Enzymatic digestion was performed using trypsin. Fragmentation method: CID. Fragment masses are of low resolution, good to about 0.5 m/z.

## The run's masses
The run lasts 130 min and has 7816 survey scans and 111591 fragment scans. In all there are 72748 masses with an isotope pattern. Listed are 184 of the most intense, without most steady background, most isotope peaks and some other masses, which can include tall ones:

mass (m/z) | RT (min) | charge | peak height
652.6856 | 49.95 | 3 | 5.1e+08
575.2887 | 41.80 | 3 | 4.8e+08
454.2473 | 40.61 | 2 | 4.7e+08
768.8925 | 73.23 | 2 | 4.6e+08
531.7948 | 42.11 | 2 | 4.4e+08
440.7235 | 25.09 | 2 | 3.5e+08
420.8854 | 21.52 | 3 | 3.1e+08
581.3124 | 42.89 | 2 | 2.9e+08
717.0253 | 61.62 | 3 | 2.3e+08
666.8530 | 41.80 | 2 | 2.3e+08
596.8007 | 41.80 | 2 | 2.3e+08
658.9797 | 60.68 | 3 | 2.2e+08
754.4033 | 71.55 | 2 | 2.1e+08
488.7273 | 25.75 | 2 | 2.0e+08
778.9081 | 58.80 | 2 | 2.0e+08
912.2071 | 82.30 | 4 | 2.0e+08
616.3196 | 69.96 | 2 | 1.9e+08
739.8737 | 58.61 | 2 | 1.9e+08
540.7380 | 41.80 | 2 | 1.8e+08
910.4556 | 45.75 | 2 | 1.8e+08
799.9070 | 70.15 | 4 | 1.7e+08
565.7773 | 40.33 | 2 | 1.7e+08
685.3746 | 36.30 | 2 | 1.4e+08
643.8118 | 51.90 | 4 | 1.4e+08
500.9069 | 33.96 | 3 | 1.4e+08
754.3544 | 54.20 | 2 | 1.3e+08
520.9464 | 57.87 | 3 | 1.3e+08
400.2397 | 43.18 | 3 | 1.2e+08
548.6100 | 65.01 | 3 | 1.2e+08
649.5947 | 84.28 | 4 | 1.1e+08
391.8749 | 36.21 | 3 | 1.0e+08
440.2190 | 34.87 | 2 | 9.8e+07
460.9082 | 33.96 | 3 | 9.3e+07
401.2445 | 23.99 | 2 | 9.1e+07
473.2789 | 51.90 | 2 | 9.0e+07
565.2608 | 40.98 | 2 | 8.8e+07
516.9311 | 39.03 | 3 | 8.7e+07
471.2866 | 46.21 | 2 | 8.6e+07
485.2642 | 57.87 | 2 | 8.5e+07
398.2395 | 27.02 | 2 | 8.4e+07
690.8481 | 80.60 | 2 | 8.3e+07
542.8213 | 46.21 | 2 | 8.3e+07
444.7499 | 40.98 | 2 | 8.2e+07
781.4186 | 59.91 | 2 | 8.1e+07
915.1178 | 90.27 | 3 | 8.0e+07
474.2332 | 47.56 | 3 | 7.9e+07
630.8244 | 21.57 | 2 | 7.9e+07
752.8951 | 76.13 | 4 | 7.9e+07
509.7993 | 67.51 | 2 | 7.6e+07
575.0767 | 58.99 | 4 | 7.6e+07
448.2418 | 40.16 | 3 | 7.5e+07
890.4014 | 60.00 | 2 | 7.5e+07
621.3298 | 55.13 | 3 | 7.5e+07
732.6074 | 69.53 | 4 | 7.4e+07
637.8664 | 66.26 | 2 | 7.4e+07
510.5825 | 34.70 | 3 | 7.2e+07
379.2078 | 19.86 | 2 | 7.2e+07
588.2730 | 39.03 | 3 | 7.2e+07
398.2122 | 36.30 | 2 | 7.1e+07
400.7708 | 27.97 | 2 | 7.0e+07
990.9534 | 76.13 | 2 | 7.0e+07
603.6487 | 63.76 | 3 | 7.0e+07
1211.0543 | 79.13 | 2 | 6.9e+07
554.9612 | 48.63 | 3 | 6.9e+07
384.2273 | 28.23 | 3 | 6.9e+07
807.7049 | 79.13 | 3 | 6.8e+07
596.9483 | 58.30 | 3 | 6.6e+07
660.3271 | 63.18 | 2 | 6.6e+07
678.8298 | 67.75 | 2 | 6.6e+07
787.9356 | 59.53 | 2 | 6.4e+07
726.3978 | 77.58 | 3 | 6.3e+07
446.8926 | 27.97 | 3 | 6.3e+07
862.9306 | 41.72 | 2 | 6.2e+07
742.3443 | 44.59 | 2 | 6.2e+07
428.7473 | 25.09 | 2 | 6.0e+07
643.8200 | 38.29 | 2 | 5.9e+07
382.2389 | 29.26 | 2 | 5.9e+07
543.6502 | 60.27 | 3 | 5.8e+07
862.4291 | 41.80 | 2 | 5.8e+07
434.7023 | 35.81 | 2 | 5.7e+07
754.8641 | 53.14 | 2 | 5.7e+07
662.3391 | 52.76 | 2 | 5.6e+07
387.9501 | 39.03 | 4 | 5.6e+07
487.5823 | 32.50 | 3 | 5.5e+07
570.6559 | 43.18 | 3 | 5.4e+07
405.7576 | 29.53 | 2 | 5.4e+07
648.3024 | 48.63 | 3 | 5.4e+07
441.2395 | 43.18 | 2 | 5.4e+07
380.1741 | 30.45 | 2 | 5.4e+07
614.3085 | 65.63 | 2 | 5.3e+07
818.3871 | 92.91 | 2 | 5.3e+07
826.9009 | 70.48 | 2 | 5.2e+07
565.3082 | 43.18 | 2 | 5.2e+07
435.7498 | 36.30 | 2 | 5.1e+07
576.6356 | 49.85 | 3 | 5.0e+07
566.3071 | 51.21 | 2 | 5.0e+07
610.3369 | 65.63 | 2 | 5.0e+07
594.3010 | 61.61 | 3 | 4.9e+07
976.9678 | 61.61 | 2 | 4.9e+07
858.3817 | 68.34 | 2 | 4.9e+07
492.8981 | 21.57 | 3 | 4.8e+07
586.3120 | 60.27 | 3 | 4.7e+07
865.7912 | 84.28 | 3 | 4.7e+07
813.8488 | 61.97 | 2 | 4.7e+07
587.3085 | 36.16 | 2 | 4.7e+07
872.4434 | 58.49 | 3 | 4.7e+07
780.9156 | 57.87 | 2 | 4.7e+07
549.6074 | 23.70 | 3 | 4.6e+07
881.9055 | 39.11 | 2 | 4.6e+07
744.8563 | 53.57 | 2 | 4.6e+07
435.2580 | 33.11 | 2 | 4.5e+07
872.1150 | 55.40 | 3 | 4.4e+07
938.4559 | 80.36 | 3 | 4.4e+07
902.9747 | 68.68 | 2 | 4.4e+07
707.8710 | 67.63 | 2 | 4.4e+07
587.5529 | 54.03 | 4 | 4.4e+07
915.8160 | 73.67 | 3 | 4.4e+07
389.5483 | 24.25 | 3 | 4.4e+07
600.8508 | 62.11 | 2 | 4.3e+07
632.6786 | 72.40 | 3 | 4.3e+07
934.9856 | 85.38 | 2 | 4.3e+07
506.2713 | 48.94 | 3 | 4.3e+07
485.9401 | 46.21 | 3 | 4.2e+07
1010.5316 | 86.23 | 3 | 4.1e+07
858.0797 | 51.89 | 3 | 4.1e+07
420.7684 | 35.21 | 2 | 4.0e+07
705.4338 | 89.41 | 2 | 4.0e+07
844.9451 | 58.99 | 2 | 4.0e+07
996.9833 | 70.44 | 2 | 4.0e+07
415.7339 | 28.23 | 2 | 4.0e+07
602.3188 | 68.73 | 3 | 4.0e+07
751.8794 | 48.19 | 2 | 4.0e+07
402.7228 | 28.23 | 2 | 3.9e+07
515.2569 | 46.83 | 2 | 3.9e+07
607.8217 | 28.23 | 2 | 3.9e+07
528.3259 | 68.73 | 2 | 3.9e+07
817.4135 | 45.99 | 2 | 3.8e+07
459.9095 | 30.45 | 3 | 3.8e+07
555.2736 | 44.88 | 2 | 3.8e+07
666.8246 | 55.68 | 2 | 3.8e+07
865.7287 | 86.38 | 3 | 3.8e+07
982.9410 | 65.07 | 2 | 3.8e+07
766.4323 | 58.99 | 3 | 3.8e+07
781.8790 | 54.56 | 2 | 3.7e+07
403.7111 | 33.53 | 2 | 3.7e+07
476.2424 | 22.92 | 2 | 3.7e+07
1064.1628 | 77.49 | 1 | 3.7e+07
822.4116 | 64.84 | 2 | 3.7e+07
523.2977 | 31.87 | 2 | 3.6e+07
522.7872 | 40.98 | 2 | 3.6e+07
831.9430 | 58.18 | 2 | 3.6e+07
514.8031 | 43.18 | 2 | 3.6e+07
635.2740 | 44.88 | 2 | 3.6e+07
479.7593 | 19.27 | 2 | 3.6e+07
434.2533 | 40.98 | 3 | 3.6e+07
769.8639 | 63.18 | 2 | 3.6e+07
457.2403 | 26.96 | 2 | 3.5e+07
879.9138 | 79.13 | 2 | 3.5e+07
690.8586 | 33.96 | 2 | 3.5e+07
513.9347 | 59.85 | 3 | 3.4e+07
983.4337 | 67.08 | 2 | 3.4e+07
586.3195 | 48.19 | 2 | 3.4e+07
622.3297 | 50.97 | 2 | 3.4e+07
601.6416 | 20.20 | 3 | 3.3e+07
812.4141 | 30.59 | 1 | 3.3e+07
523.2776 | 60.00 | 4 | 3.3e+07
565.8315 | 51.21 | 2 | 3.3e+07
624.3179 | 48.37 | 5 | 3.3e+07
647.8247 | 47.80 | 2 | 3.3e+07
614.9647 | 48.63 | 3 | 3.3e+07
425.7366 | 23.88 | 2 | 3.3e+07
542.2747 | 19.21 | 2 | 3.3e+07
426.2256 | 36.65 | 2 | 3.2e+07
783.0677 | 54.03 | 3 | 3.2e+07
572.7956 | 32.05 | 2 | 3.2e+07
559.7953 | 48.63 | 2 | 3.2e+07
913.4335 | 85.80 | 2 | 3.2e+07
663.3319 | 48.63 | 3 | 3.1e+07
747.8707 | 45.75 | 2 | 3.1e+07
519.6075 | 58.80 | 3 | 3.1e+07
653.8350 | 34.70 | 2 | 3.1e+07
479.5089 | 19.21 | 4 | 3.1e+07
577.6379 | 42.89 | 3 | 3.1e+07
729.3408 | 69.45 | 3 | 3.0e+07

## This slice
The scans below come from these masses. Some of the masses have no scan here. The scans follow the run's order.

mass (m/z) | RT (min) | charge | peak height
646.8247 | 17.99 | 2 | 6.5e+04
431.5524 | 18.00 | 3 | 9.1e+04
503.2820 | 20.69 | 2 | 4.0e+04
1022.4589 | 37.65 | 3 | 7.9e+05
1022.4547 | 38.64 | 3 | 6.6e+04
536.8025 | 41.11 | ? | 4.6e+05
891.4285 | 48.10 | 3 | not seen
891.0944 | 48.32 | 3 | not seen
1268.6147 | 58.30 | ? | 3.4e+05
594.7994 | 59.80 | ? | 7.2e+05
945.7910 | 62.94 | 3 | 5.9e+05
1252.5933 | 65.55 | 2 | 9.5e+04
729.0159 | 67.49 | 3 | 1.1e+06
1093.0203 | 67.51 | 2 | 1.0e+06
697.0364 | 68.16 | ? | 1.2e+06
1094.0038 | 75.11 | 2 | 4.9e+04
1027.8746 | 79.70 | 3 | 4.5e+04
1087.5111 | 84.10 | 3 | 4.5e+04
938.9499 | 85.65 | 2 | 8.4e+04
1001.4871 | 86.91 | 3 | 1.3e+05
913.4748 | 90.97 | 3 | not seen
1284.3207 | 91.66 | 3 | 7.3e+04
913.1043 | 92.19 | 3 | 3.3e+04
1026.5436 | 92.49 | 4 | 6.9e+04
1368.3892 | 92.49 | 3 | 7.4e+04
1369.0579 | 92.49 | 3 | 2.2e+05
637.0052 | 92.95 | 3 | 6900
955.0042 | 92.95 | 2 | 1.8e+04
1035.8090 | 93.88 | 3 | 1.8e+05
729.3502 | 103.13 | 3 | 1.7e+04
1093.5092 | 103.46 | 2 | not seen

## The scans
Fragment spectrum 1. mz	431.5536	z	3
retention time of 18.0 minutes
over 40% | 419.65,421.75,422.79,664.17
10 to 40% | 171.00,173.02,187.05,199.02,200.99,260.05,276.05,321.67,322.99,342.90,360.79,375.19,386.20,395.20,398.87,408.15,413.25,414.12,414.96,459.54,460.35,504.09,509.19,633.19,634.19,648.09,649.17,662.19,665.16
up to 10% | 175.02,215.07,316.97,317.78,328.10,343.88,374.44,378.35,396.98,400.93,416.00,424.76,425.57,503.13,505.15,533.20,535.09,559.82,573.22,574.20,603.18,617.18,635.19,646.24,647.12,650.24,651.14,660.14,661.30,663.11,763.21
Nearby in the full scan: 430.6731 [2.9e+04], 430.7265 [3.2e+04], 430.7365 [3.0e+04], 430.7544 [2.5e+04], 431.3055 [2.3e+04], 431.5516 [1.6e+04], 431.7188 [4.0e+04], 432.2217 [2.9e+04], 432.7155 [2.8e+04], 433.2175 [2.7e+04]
Peak labels: 398.87: b3+ | 504.09: y4+ | 375.19: y3+ | 386.20: b7-H2O++ | 459.54: b8++ | 395.20: b7++ or y7-H2O++ | 360.79: y6++ | 276.05: y2+ | 633.19: y5+ | 321.67: b6-H2O++ | 509.19: b9++ | 316.97: y5++ | 573.22: b5+ | 425.57: parent-H2O+++ | 559.82: b10++ or y10-H2O++ | 660.14: b6+ | 175.02: y1+ | 505.15: y4+ M+1
Assignment: RLESSSEEVTR (prob. 0.99)

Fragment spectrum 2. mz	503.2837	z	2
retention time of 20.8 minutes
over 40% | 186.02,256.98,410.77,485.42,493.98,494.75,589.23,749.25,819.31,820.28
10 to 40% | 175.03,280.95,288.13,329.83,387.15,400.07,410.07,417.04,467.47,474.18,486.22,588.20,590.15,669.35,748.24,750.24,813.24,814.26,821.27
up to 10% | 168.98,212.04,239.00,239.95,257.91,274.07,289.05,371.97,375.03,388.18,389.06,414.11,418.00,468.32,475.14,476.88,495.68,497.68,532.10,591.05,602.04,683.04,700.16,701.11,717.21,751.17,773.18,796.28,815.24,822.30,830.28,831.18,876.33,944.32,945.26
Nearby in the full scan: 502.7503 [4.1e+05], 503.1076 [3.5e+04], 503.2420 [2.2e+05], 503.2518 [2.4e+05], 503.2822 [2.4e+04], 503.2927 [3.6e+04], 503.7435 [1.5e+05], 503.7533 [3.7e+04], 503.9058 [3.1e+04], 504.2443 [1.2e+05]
Peak labels: 493.98: parent-H2O++ | 819.31: y7+ | 288.13: y2+ | 588.20: y5-NH3+ | 474.18: y4+ | 175.03: y1+ | 410.07: y7++ | 375.03: y3+ | 475.14: y4+ M+1 | 532.10: b4+
Assignment: WTIMVSLR (prob. 0.85)

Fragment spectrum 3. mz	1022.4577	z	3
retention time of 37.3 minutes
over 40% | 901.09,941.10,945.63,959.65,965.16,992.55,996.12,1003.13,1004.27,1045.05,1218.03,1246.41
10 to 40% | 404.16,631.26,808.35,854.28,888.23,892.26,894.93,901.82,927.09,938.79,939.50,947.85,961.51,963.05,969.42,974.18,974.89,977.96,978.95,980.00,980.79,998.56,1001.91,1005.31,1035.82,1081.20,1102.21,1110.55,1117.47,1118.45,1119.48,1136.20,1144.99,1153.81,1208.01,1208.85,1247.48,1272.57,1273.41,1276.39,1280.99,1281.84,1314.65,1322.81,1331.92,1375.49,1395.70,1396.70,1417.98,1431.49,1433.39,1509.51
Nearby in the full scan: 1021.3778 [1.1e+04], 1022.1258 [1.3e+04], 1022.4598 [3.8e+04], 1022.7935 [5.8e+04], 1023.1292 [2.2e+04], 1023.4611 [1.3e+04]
Peak labels: 901.09: y18++ | 1246.41: y12+ or b24++ | 1045.05: b20-H2O++ | 965.16: y19++ | 1218.03: b23++ | 959.65: y9+ | 1208.01: y24++ | 1281.84: b25++ | 1117.47: y11+ | 808.35: y16++ or a7+ | 888.23: y8+ | 1276.39: y25++ | 1417.98: y27++ | 404.16: y3+ | 1144.99: b22-H2O++ | 1153.81: b22++ | 974.89: b18++ | 631.26: y6+ | 1331.92: b26++
Assignment: ETPWHGQGQDQ(deam)GQGPSQESAAEQGAVEKQ (prob. 0.30); or ETPWHGQ(deam)GQDQGQGPSQESAAEQGAVEKQ (prob. 0.20); or ETPWHGQGQ(deam)DQGQGPSQESAAEQGAVEKQ (prob. 0.20); or ETPWHGQGQDQGQGPSQESAAEQGAVEKQ picked at isotope +1 (prob. 0.10)

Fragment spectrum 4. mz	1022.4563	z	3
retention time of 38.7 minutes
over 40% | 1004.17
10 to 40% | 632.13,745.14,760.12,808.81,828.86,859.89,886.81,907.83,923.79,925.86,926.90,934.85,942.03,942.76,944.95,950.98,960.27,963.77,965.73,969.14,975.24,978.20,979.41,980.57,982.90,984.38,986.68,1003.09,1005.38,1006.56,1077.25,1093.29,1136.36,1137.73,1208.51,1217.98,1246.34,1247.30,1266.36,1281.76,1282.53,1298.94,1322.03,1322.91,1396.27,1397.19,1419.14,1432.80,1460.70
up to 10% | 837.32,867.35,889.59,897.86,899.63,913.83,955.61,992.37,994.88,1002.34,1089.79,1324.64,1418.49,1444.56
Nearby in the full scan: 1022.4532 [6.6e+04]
Peak labels: 1004.17: b9-NH3+ | 1247.30: y12+ or b11-NH3+ | 1246.34: b24++ or b11-H2O+ | 960.27: y9+ | 808.81: y16++ | 1396.27: b27++ | 1217.98: b23++ | 760.12: y7+ | 1136.36: b10+
Assignment: ETPWHGQGQDQGQGPSQESAAEQ(deam)GAVEKQ (prob. 0.35); or ETPWHGQGQDQGQGPSQESAAEQGAVEKQ(deam) (prob. 0.35)

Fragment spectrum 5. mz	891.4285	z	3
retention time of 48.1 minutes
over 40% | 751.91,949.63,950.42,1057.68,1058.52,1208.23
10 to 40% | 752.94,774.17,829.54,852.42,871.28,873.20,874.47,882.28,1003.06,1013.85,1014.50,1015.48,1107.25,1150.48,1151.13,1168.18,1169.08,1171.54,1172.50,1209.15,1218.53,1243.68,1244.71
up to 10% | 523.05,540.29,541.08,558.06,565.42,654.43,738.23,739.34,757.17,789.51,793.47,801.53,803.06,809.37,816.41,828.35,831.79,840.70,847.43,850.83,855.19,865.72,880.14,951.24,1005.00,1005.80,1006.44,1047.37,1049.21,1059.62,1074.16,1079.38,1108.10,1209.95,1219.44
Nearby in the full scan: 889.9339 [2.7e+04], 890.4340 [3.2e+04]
Peak labels: 1057.68: y20++ | 949.63: y18++ | 1208.23: y23++ | 1150.48: y22++ | 1243.68: y24++ | 1107.25: y21++ | 774.17: b8+ | 1013.85: y19++ | 829.54: y24+++ | 871.28: b9+ | 558.06: b6+ | 540.29: b6-H2O+ | 801.53: y7+ | 565.42: y10++
Assignment: NAADSVSEPSESTGPITVKDDVEAPR picked at isotope +1 (prob. 0.40)

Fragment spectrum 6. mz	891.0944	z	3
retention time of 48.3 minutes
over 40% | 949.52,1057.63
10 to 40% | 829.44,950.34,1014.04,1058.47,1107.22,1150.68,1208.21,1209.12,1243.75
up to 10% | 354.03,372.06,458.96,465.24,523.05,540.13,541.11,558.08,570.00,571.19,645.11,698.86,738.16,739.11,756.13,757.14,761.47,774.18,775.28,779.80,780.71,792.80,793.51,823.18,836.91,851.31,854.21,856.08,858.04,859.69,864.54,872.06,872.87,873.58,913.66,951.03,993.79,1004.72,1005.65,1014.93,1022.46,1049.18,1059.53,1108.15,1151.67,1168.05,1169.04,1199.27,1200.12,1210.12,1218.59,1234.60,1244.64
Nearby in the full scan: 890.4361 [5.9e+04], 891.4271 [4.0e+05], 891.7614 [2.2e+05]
Peak labels: 1057.63: y20++ | 949.52: y18++ | 1208.21: y23++ | 1150.68: y22++ | 1014.04: y19++ | 1243.75: y24++ | 1107.22: y21++ | 829.44: y24+++ | 698.86: y13++ | 571.19: y5+ | 372.06: b4+
Assignment: NAADSVSEPSESTGPITVKDDVEAPR (prob. 0.99)

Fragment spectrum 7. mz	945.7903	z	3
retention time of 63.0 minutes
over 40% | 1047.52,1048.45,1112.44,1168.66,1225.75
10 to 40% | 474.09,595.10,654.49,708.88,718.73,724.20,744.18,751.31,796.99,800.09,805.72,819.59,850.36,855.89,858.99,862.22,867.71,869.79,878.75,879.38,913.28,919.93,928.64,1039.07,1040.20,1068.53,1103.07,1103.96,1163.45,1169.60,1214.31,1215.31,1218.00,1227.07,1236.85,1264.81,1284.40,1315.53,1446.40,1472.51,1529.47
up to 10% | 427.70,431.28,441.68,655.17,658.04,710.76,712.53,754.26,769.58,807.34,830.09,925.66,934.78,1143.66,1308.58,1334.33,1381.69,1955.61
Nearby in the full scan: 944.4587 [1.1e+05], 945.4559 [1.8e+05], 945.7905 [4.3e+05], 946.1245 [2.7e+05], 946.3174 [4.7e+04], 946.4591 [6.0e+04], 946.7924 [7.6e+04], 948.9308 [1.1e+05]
Peak labels: 1225.75: y22++ | 1047.52: y19++ | 1168.66: y21++ | 654.49: y12++ | 718.73: y13++ | 869.79: y16++ | 913.28: b17++ | 754.26: y14++ | 431.28: y3+ | 712.53: y6+ | 1308.58: y24-H2O++
Assignment: EAALNNQPMQVMAEPSNEPAPALFHK picked at isotope +1 (prob. 0.85)

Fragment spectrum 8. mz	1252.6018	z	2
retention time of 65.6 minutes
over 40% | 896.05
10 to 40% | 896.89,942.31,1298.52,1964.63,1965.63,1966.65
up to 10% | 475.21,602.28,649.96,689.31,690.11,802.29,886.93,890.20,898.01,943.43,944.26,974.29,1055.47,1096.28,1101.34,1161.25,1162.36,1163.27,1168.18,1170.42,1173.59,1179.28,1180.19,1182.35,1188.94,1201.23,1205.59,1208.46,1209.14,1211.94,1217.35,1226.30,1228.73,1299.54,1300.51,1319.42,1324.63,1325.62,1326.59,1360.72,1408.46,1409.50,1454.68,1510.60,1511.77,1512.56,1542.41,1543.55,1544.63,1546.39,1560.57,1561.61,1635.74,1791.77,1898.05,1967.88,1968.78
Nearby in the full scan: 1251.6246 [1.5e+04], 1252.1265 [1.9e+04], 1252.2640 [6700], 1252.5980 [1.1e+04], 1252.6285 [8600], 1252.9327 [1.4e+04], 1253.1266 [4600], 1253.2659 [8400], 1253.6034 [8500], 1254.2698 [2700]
Peak labels: 1325.62: y13+ | 1561.61: b15+ | 1543.55: b15-H2O+ | 1326.59: y13+ M+1 | 690.11: b6-H2O+ | 475.21: b4-NH3+ | 1228.73: y12+ | 1161.25: b11-H2O+
Assignment: IC(cam)AFN(deam)TEGVGEPATIPGSVVAQ(deam)ER (prob. 0.70); or IC(cam)AFN(deam)TEGVGEPATIPGSVVAQER picked at isotope +1 (prob. 0.05)

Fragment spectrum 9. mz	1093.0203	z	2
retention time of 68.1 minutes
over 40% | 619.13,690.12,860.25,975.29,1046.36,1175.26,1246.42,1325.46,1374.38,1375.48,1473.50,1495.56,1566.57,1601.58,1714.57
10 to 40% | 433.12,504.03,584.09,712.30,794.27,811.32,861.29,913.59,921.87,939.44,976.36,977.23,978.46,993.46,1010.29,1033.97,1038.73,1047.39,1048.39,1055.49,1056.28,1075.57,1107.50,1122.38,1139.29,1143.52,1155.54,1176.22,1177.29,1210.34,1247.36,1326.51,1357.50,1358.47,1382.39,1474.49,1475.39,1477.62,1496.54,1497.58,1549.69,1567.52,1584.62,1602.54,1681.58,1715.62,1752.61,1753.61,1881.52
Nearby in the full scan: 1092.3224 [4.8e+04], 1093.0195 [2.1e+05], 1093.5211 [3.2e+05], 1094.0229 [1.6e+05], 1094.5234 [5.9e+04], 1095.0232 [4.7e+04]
Peak labels: 1246.42: y12+ | 1473.50: y14+ | 1046.36: y10+ | 860.25: y8+ | 1374.38: y13+ | 975.29: y9+ | 690.12: y6+ | 1175.26: y11+ | 1714.57: y16+ | 1566.57: b15+ | 619.13: y5+ | 1601.58: y15+ | 1325.46: b12+ | 1375.48: y13+ M+1 | 1495.56: b14+ | 1139.29: b10+ | 1176.22: y11+ M+1 | 1247.36: y12+ M+1 | 978.46: y18++ | 1602.54: y15+ M+1 | 939.44: b8+ | 504.03: y4+ | 1474.49: y14+ M+1 | 1210.34: b11+ | 921.87: y17++ | 1010.29: b9+ | 1047.39: y10+ M+1 | 1681.58: b16+ | 1715.62: y16+ M+1 | 1357.50: y13-NH3+ | 1496.54: b14+ M+1 | 584.09: b5+ | 794.27: b7-NH3+ | 811.32: b7+ | 1122.38: b10-NH3+ | 1567.52: b15+ M+1 | 976.36: y9+ M+1 | 1584.62: y15-NH3+ | 1326.51: b12+ M+1 | 861.29: y8+ M+1 | 1358.47: y13-NH3+ M+1 | 712.30: b6+ | 433.12: y3+ | 1477.62: b14-H2O+ | 1382.39: b13+ | 1752.61: b17+
Assignment: NDLQLQVQAEADGLADAEER (prob. 0.99)

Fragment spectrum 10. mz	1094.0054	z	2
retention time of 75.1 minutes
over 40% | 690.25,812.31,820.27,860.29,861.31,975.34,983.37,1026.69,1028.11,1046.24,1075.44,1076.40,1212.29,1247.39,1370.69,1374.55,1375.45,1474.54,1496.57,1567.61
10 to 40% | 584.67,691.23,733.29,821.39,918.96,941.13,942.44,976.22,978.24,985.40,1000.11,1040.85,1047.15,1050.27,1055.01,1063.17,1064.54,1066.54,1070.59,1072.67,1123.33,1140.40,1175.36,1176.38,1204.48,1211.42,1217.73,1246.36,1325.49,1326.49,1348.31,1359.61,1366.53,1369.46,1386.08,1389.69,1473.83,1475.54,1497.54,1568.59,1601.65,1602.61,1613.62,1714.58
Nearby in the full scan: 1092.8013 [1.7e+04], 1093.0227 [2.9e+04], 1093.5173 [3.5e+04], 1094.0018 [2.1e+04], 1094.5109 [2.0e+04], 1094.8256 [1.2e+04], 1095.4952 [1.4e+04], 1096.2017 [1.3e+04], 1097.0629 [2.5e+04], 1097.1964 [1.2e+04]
Peak labels: 1375.45: y13+ | 1474.54: y14+ | 860.29: y8+ | 1046.24: y10+ | 975.34: y9+ | 690.25: y6+ | 861.31: y8+ M+1 | 812.31: b7+ | 1175.36: y11+ | 1602.61: y15+ | 691.23: y6+ M+1 | 976.22: y9+ M+1 | 1366.53: b13-H2O+ | 1123.33: b10-H2O+ | 1047.15: y10+ M+1 | 1246.36: y12+ | 1475.54: y14+ M+1
Assignment: N(deam)DLQLQVQ(deam)AEADGLADAEER (prob. 0.30); or NDLQ(deam)LQVQ(deam)AEADGLADAEER (prob. 0.25); or N(deam)DLQLQVQAEADGLADAEER picked at isotope +1 (prob. 0.20)

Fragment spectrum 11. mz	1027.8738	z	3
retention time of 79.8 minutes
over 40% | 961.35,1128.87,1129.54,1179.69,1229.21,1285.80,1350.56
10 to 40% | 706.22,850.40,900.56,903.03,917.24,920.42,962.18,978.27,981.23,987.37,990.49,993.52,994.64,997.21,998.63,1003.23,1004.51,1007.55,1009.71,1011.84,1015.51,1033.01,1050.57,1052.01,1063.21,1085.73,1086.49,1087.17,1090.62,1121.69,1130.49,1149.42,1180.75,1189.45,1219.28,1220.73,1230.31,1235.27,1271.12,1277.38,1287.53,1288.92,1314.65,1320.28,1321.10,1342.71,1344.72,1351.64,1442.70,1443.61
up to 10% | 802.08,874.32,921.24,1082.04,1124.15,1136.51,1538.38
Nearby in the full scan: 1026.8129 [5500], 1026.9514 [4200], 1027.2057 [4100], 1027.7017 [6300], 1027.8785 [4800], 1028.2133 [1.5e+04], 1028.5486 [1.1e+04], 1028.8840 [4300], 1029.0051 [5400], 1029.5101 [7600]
Peak labels: 1179.69: y20++ | 1229.21: y21++ | 1128.87: y19++ | 1350.56: y23++ | 1285.80: y22++ | 1050.57: b10+ | 1007.55: y8+ | 990.49: y8-NH3+ | 1288.92: b23++ | 1136.51: y9+
Assignment: VPSVEIVTPQLPTVEVEKEQLEMVEMK (prob. 0.90)

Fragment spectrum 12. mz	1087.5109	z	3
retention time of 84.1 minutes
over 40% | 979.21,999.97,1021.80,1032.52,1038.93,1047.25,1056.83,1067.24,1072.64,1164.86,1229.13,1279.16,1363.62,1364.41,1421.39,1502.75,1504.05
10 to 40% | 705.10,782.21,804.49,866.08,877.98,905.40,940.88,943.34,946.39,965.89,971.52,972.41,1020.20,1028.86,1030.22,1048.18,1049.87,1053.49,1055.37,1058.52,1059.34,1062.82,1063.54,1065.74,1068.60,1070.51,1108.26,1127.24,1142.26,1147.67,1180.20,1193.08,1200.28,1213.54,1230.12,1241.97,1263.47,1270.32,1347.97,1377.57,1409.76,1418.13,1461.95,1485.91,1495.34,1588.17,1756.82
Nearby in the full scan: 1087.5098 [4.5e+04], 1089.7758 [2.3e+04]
Peak labels: 1421.39: y26++ | 1164.86: y21++ | 1229.13: y22++ | 1502.75: y27++ | 1363.62: y25++ | 1021.80: y18++ | 1072.64: y19++ | 1108.26: y20++ | 804.49: b8+ | 965.89: y17++ | 782.21: b15++ | 905.40: a9+
Assignment: AGQYDGLVELATIC(cam)ALC(cam)NDSSLDFNETKGV (prob. 0.80)

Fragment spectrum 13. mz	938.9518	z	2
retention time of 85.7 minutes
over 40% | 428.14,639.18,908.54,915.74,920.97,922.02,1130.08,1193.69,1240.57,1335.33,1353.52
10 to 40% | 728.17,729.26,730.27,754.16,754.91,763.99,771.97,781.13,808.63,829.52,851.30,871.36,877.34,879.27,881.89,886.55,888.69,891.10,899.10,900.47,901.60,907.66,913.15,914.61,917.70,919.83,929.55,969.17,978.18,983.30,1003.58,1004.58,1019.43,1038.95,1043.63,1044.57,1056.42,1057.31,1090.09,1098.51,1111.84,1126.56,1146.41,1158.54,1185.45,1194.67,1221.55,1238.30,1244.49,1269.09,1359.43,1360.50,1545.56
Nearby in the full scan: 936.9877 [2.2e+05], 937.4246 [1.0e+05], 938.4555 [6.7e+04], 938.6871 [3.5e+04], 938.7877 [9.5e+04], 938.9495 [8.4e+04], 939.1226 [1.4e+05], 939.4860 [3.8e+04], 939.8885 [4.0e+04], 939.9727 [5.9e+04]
Peak labels: 639.18: y5+ | 1545.56: y12+ | 729.26: b6-H2O+ | 983.30: y8+ | 1359.43: y11+ | 1244.49: y10+ | 851.30: y7-H2O+ | 1360.50: y11+ M+1 | 1221.55: b10-NH3+ | 1238.30: b10+ | 877.34: b7-NH3+
Assignment: LFAWDNFNMVTYDIK (prob. 0.99)

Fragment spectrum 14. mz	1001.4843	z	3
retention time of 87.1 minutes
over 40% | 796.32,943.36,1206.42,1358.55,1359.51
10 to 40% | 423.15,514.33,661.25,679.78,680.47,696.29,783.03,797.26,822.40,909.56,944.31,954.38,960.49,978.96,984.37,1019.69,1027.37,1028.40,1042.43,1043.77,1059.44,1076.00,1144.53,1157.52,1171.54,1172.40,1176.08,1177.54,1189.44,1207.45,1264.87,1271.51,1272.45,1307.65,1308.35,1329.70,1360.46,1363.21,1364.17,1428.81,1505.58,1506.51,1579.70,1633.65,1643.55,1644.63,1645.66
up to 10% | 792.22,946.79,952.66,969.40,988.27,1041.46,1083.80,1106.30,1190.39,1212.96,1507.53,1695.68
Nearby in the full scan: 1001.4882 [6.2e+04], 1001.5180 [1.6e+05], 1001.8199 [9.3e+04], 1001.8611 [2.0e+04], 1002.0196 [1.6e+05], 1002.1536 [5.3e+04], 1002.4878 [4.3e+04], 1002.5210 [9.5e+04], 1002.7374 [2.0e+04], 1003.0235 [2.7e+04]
Peak labels: 1264.87: b21++ | 1363.21: b23-H2O++ | 1144.53: y9+ | 1428.81: b24++ | 1308.35: b22++ | 1171.54: b20++ | 954.38: b8+ | 1307.65: y10+ | 783.03: b14-H2O++ | 661.25: y5+ | 1695.68: b15+ | 792.22: y6+ or b14++ | 1106.30: b19++
Assignment: (pyro)-QGC(cam)NEILRPDMLTALYNTHMWSQIK (prob. 0.90)

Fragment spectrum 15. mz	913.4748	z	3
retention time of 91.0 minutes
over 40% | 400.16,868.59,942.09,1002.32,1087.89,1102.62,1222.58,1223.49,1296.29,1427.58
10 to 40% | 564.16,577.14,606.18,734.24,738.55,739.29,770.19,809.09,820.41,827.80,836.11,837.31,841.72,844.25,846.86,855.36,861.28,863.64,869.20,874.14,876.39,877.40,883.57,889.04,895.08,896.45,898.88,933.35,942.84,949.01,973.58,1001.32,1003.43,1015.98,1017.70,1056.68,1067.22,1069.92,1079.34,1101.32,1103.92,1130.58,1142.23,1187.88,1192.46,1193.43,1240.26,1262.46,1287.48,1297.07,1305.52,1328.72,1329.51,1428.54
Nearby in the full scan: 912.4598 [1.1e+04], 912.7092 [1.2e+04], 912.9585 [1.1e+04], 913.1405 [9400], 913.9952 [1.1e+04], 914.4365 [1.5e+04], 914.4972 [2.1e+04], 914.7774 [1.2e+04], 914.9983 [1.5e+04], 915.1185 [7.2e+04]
Peak labels: 868.59: y15++ | 942.09: y16++ | 1296.29: b23++ | 400.16: b4+ | 1002.32: b9+ or b18++ | 855.36: b8+ | 738.55: y13++ | 606.18: y5+ | 1192.46: y10+ | 837.31: b8-H2O+ | 1262.46: b11+ | 1079.34: y9+ | 1193.43: y10+ M+1 | 734.24: y6+ | 739.29: b7-NH3+
Assignment: GQLTIDQVFPYPSVLSEEQAQFLK picked at isotope +1 (prob. 0.90)

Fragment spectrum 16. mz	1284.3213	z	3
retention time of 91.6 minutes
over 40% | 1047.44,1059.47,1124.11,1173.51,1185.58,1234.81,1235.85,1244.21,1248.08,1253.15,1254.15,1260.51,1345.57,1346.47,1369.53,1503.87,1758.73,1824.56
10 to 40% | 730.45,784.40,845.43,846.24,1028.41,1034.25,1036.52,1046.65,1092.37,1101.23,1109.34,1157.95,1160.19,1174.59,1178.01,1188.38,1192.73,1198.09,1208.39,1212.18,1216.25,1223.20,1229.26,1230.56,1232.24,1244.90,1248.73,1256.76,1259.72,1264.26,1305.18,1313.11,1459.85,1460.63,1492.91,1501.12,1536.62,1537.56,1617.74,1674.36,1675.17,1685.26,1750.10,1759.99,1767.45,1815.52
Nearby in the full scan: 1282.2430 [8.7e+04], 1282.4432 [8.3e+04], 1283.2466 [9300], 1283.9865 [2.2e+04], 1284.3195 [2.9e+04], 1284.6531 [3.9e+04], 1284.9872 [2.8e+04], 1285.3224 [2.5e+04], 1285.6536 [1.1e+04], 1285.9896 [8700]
Peak labels: 1173.51: y11+ | 1345.57: y13+ | 1253.15: b23++ | 1059.47: y10+ | 1047.44: b19++ | 845.43: y8+ | 1536.62: b14+ | 1101.23: y21++ | 1537.56: b14+ M+1 | 1674.36: b31++ | 1617.74: b30++ | 1109.34: b10+ | 1767.45: b33++ | 730.45: y7+ | 1028.41: y20-NH3++ or y20-H2O++ | 1174.59: y11+ M+1 | 1157.95: y22++ | 1208.39: b11+
Assignment: MIHTPDADLDVTNILQADEPTTLATNTLDLNSVLGK picked at isotope +1 (prob. 0.50); or MIHTPDADLDVTNILQADEPTTLATN(deam)TLDLNSVLGK (prob. 0.30)

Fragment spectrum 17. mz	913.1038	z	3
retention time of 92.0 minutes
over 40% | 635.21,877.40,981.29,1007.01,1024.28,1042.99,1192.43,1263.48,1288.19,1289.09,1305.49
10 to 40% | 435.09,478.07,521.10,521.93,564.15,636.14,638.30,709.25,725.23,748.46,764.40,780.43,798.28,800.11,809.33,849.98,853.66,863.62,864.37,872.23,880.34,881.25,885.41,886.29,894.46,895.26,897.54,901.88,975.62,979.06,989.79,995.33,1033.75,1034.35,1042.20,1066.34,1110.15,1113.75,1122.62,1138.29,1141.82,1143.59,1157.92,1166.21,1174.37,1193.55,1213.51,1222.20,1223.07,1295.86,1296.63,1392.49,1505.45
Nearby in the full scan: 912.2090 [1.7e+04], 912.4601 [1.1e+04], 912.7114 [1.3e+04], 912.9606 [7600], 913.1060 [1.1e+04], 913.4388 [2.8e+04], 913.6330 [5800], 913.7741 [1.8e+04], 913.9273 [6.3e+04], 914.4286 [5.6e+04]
Peak labels: 798.28: b16++ | 1295.86: y25++ | 1174.37: b23++ | 881.25: y8+ | 780.43: y7+ | 995.33: y9+ | 638.30: y5+ | 849.98: y16++ | 478.07: y4+ | 1213.51: y11+ | 709.25: y6+ | 872.23: b17++ | 864.37: y8-NH3+ or y25+++
Assignment: FEALAAHDALVELSGAM(ox)NTAAC(cam)SLMK (prob. 0.95)

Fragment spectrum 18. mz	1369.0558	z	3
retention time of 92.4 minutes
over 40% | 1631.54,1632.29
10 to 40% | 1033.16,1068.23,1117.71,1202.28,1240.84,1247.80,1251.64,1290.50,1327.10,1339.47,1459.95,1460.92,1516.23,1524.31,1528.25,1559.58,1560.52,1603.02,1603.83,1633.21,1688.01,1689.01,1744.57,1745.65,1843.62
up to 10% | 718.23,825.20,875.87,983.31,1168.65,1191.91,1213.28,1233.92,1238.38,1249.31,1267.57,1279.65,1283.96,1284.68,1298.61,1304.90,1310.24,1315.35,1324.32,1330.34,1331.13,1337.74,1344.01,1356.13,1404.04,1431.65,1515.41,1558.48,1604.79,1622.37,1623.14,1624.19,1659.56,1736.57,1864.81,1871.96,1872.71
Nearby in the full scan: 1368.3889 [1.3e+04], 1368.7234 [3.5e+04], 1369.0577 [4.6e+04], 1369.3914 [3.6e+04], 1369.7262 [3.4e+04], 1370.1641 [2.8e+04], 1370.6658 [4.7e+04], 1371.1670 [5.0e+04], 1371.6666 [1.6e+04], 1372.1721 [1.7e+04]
Peak labels: 1632.29: y32++ | 1689.01: y33++ | 1603.83: y31++ | 1843.62: y36++ | 1327.10: b27++ | 1240.84: y11+ | 1033.16: y19++ | 1736.57: y34-H2O++ | 1168.65: b12-H2O+ | 1871.96: y37++
Assignment: SFQGPVLIGSAQ(deam)GGVNIEDVAAEN(deam)PEAIVKEPIDIVEGIK (prob. 0.35); or SFQGPVLIGSAQGGVN(deam)IEDVAAEN(deam)PEAIVKEPIDIVEGIK (prob. 0.30); or SFQGPVLIGSAQ(deam)GGVN(deam)IEDVAAENPEAIVKEPIDIVEGIK (prob. 0.10); or SFQGPVLIGSAQGGVNIEDVAAEN(deam)PEAIVKEPIDIVEGIK picked at isotope +1 (prob. 0.05)

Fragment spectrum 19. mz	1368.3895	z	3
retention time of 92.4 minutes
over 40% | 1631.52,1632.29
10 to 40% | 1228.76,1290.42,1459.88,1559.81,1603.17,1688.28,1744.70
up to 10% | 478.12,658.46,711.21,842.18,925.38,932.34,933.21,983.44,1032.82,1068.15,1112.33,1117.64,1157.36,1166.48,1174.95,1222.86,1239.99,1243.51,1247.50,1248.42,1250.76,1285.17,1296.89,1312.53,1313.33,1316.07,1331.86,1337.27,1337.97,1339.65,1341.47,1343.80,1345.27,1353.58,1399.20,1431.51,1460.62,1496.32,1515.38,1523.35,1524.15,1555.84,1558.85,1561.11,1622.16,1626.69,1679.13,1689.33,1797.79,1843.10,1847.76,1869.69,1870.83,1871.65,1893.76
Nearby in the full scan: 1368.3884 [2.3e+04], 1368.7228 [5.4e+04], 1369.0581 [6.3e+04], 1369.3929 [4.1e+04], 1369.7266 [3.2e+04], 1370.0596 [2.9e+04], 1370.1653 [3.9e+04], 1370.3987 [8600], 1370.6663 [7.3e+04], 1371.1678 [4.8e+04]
Peak labels: 1631.52: y32++ | 1688.28: y33++ | 1603.17: y31++ | 1744.70: y34++ | 1459.88: y28++ | 1559.81: y30++ | 1228.76: y36+++ | 1290.42: y38+++ or b26++ | 1239.99: y23++ | 1431.51: y27++ | 1068.15: y20++ | 1117.64: y21++ | 1496.32: b30++ | 658.46: y6+ | 983.44: y9+
Assignment: SFQGPVLIGSAQGGVNIEDVAAENPEAIVKEPIDIVEGIK (prob. 0.99)

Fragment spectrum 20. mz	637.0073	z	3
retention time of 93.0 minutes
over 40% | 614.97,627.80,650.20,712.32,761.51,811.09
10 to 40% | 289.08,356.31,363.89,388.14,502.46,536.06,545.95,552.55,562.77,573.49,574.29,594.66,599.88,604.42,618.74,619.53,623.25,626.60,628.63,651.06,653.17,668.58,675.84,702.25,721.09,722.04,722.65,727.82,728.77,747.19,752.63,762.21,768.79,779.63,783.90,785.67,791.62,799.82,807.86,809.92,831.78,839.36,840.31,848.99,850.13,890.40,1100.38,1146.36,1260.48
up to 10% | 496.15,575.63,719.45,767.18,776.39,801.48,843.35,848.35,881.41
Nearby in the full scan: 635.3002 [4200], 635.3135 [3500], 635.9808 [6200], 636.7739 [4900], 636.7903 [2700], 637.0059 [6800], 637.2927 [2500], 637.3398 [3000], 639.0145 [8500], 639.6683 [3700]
Peak labels: 761.51: b14++ | 811.09: b15++ | 650.20: y6+ | 712.32: b13++ | 573.49: b11++ | 839.36: b16++ | 1146.36: b11+ | 289.08: y3+ | 388.14: y4+ | 651.06: y6+ M+1 | 848.35: b8+
Assignment: C(cam)LFGLGEALNAIYVVGGR (prob. 0.90)

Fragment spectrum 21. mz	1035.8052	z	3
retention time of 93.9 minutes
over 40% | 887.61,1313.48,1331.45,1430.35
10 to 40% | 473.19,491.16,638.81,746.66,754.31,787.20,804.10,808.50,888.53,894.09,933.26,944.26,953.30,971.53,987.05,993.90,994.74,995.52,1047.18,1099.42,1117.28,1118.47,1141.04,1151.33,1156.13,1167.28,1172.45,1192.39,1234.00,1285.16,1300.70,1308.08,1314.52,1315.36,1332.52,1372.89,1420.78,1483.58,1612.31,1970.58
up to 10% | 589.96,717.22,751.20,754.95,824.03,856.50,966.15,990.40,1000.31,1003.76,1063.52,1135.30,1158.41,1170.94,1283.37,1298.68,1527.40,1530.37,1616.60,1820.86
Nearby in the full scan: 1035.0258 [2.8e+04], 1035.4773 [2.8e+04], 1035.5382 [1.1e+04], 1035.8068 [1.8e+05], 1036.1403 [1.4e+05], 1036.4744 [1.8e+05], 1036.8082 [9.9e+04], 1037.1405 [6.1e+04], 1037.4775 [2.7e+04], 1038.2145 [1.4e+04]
Peak labels: 887.61: y15++ | 1313.48: b13-H2O+ | 1430.35: y12+ | 1331.45: b13+ | 804.10: b8+ | 1332.52: b13+ M+1 | 994.74: y17++ | 1151.33: y20++ | 1314.52: b13-H2O+ M+1 | 787.20: b8-NH3+ | 1308.08: b24++ | 1117.28: b11+ | 491.16: y4+ | 933.26: b9+ | 953.30: y8+ | 944.26: y16++ | 746.66: b14++ | 1099.42: b11-H2O+ | 1118.47: b11+ M+1
Assignment: AGQYDGLVELATIC(cam)ALC(cam)N(deam)DSSLDFNETK (prob. 0.50); or AGQYDGLVELATIC(cam)ALC(cam)NDSSLDFN(deam)ETK (prob. 0.20)

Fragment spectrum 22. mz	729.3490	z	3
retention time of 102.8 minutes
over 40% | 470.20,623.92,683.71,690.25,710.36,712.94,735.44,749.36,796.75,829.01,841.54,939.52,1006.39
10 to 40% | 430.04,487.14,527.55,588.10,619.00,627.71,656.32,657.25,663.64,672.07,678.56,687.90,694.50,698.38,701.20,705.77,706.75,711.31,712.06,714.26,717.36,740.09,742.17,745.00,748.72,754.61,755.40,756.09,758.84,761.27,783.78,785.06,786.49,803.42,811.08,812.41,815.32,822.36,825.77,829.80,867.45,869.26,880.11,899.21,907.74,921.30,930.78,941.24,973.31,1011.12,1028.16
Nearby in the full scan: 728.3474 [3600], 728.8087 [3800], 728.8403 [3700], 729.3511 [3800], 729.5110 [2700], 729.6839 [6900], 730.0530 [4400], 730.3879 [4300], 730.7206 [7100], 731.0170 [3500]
Peak labels: 841.54: b16++ | 690.25: y6+ | 939.52: b8+ | 1006.39: b19++ | 623.92: y12++ | 803.42: y7+ | 663.64: b12++ | 687.90: y13++
Assignment: NDLQLQVQAEADGLADAEER picked at isotope +1 (prob. 0.50)

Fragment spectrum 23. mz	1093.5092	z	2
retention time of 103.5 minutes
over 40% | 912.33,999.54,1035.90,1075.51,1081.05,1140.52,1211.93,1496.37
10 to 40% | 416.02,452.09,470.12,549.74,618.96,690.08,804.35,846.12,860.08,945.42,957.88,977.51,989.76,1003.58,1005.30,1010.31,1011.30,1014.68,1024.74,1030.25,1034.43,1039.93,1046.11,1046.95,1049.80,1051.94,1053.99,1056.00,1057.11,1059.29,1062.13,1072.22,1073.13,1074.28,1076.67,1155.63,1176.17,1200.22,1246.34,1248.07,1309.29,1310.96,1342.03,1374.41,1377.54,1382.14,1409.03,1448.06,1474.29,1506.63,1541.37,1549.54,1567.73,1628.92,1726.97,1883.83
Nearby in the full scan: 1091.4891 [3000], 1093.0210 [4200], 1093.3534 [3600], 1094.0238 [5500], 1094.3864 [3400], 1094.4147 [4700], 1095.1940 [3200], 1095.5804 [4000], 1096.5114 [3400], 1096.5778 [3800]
Peak labels: 912.33: a8+ | 1140.52: b10+ | 1496.37: b14+ | 1035.90: y19++ | 1246.34: y12+ | 1374.41: y13+ | 1046.11: y10+ | 1567.73: b15+ | 690.08: y6+ | 860.08: y8+ | 1309.29: b12-NH3+ | 416.02: y3-NH3+ | 1549.54: b15-H2O+ | 1046.95: y10+ M+1 | 618.96: y5+
Assignment: N(deam)DLQLQVQAEADGLADAEER (prob. 0.15); or NDLQ(deam)LQVQAEADGLADAEER (prob. 0.05); or NDLQLQ(deam)VQAEADGLADAEER (prob. 0.05)

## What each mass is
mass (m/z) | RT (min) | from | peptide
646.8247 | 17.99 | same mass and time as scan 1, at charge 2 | RLESSSEEVTR
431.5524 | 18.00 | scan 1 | RLESSSEEVTR
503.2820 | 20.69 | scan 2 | WTIMVSLR
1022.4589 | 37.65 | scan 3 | ETPWHGQGQDQ(deam)GQGPSQESAAEQGAVEKQ (only a guess)
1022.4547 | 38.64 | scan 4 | ETPWHGQGQDQGQGPSQESAAEQ(deam)GAVEKQ (only a guess)
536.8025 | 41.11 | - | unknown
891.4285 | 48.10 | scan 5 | NAADSVSEPSESTGPITVKDDVEAPR picked at isotope +1 (only a guess)
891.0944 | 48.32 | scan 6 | NAADSVSEPSESTGPITVKDDVEAPR
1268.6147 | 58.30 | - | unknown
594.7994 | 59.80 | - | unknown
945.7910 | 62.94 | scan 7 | EAALNNQPMQVMAEPSNEPAPALFHK picked at isotope +1
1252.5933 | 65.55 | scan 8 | IC(cam)AFN(deam)TEGVGEPATIPGSVVAQ(deam)ER (uncertain)
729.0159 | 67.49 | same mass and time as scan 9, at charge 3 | NDLQLQVQAEADGLADAEER
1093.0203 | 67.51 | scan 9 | NDLQLQVQAEADGLADAEER
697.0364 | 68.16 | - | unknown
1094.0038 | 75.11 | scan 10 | N(deam)DLQLQVQ(deam)AEADGLADAEER (only a guess)
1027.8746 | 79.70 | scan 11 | VPSVEIVTPQLPTVEVEKEQLEMVEMK
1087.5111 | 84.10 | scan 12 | AGQYDGLVELATIC(cam)ALC(cam)NDSSLDFNETKGV (uncertain)
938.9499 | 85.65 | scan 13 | LFAWDNFNMVTYDIK
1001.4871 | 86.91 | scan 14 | (pyro)-QGC(cam)NEILRPDMLTALYNTHMWSQIK
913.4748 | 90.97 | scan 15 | GQLTIDQVFPYPSVLSEEQAQFLK picked at isotope +1
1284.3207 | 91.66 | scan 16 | MIHTPDADLDVTNILQADEPTTLATNTLDLNSVLGK picked at isotope +1 (uncertain)
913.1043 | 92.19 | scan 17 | FEALAAHDALVELSGAM(ox)NTAAC(cam)SLMK
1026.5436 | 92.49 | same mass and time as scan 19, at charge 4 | SFQGPVLIGSAQGGVNIEDVAAENPEAIVKEPIDIVEGIK
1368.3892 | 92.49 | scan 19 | SFQGPVLIGSAQGGVNIEDVAAENPEAIVKEPIDIVEGIK
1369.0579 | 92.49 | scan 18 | SFQGPVLIGSAQ(deam)GGVNIEDVAAEN(deam)PEAIVKEPIDIVEGIK (only a guess)
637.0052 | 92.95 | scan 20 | C(cam)LFGLGEALNAIYVVGGR
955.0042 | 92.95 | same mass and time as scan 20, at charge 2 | C(cam)LFGLGEALNAIYVVGGR
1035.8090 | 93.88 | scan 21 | AGQYDGLVELATIC(cam)ALC(cam)N(deam)DSSLDFNETK (uncertain)
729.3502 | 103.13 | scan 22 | NDLQLQVQAEADGLADAEER picked at isotope +1 (uncertain)
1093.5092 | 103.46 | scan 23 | N(deam)DLQLQVQAEADGLADAEER (only a guess)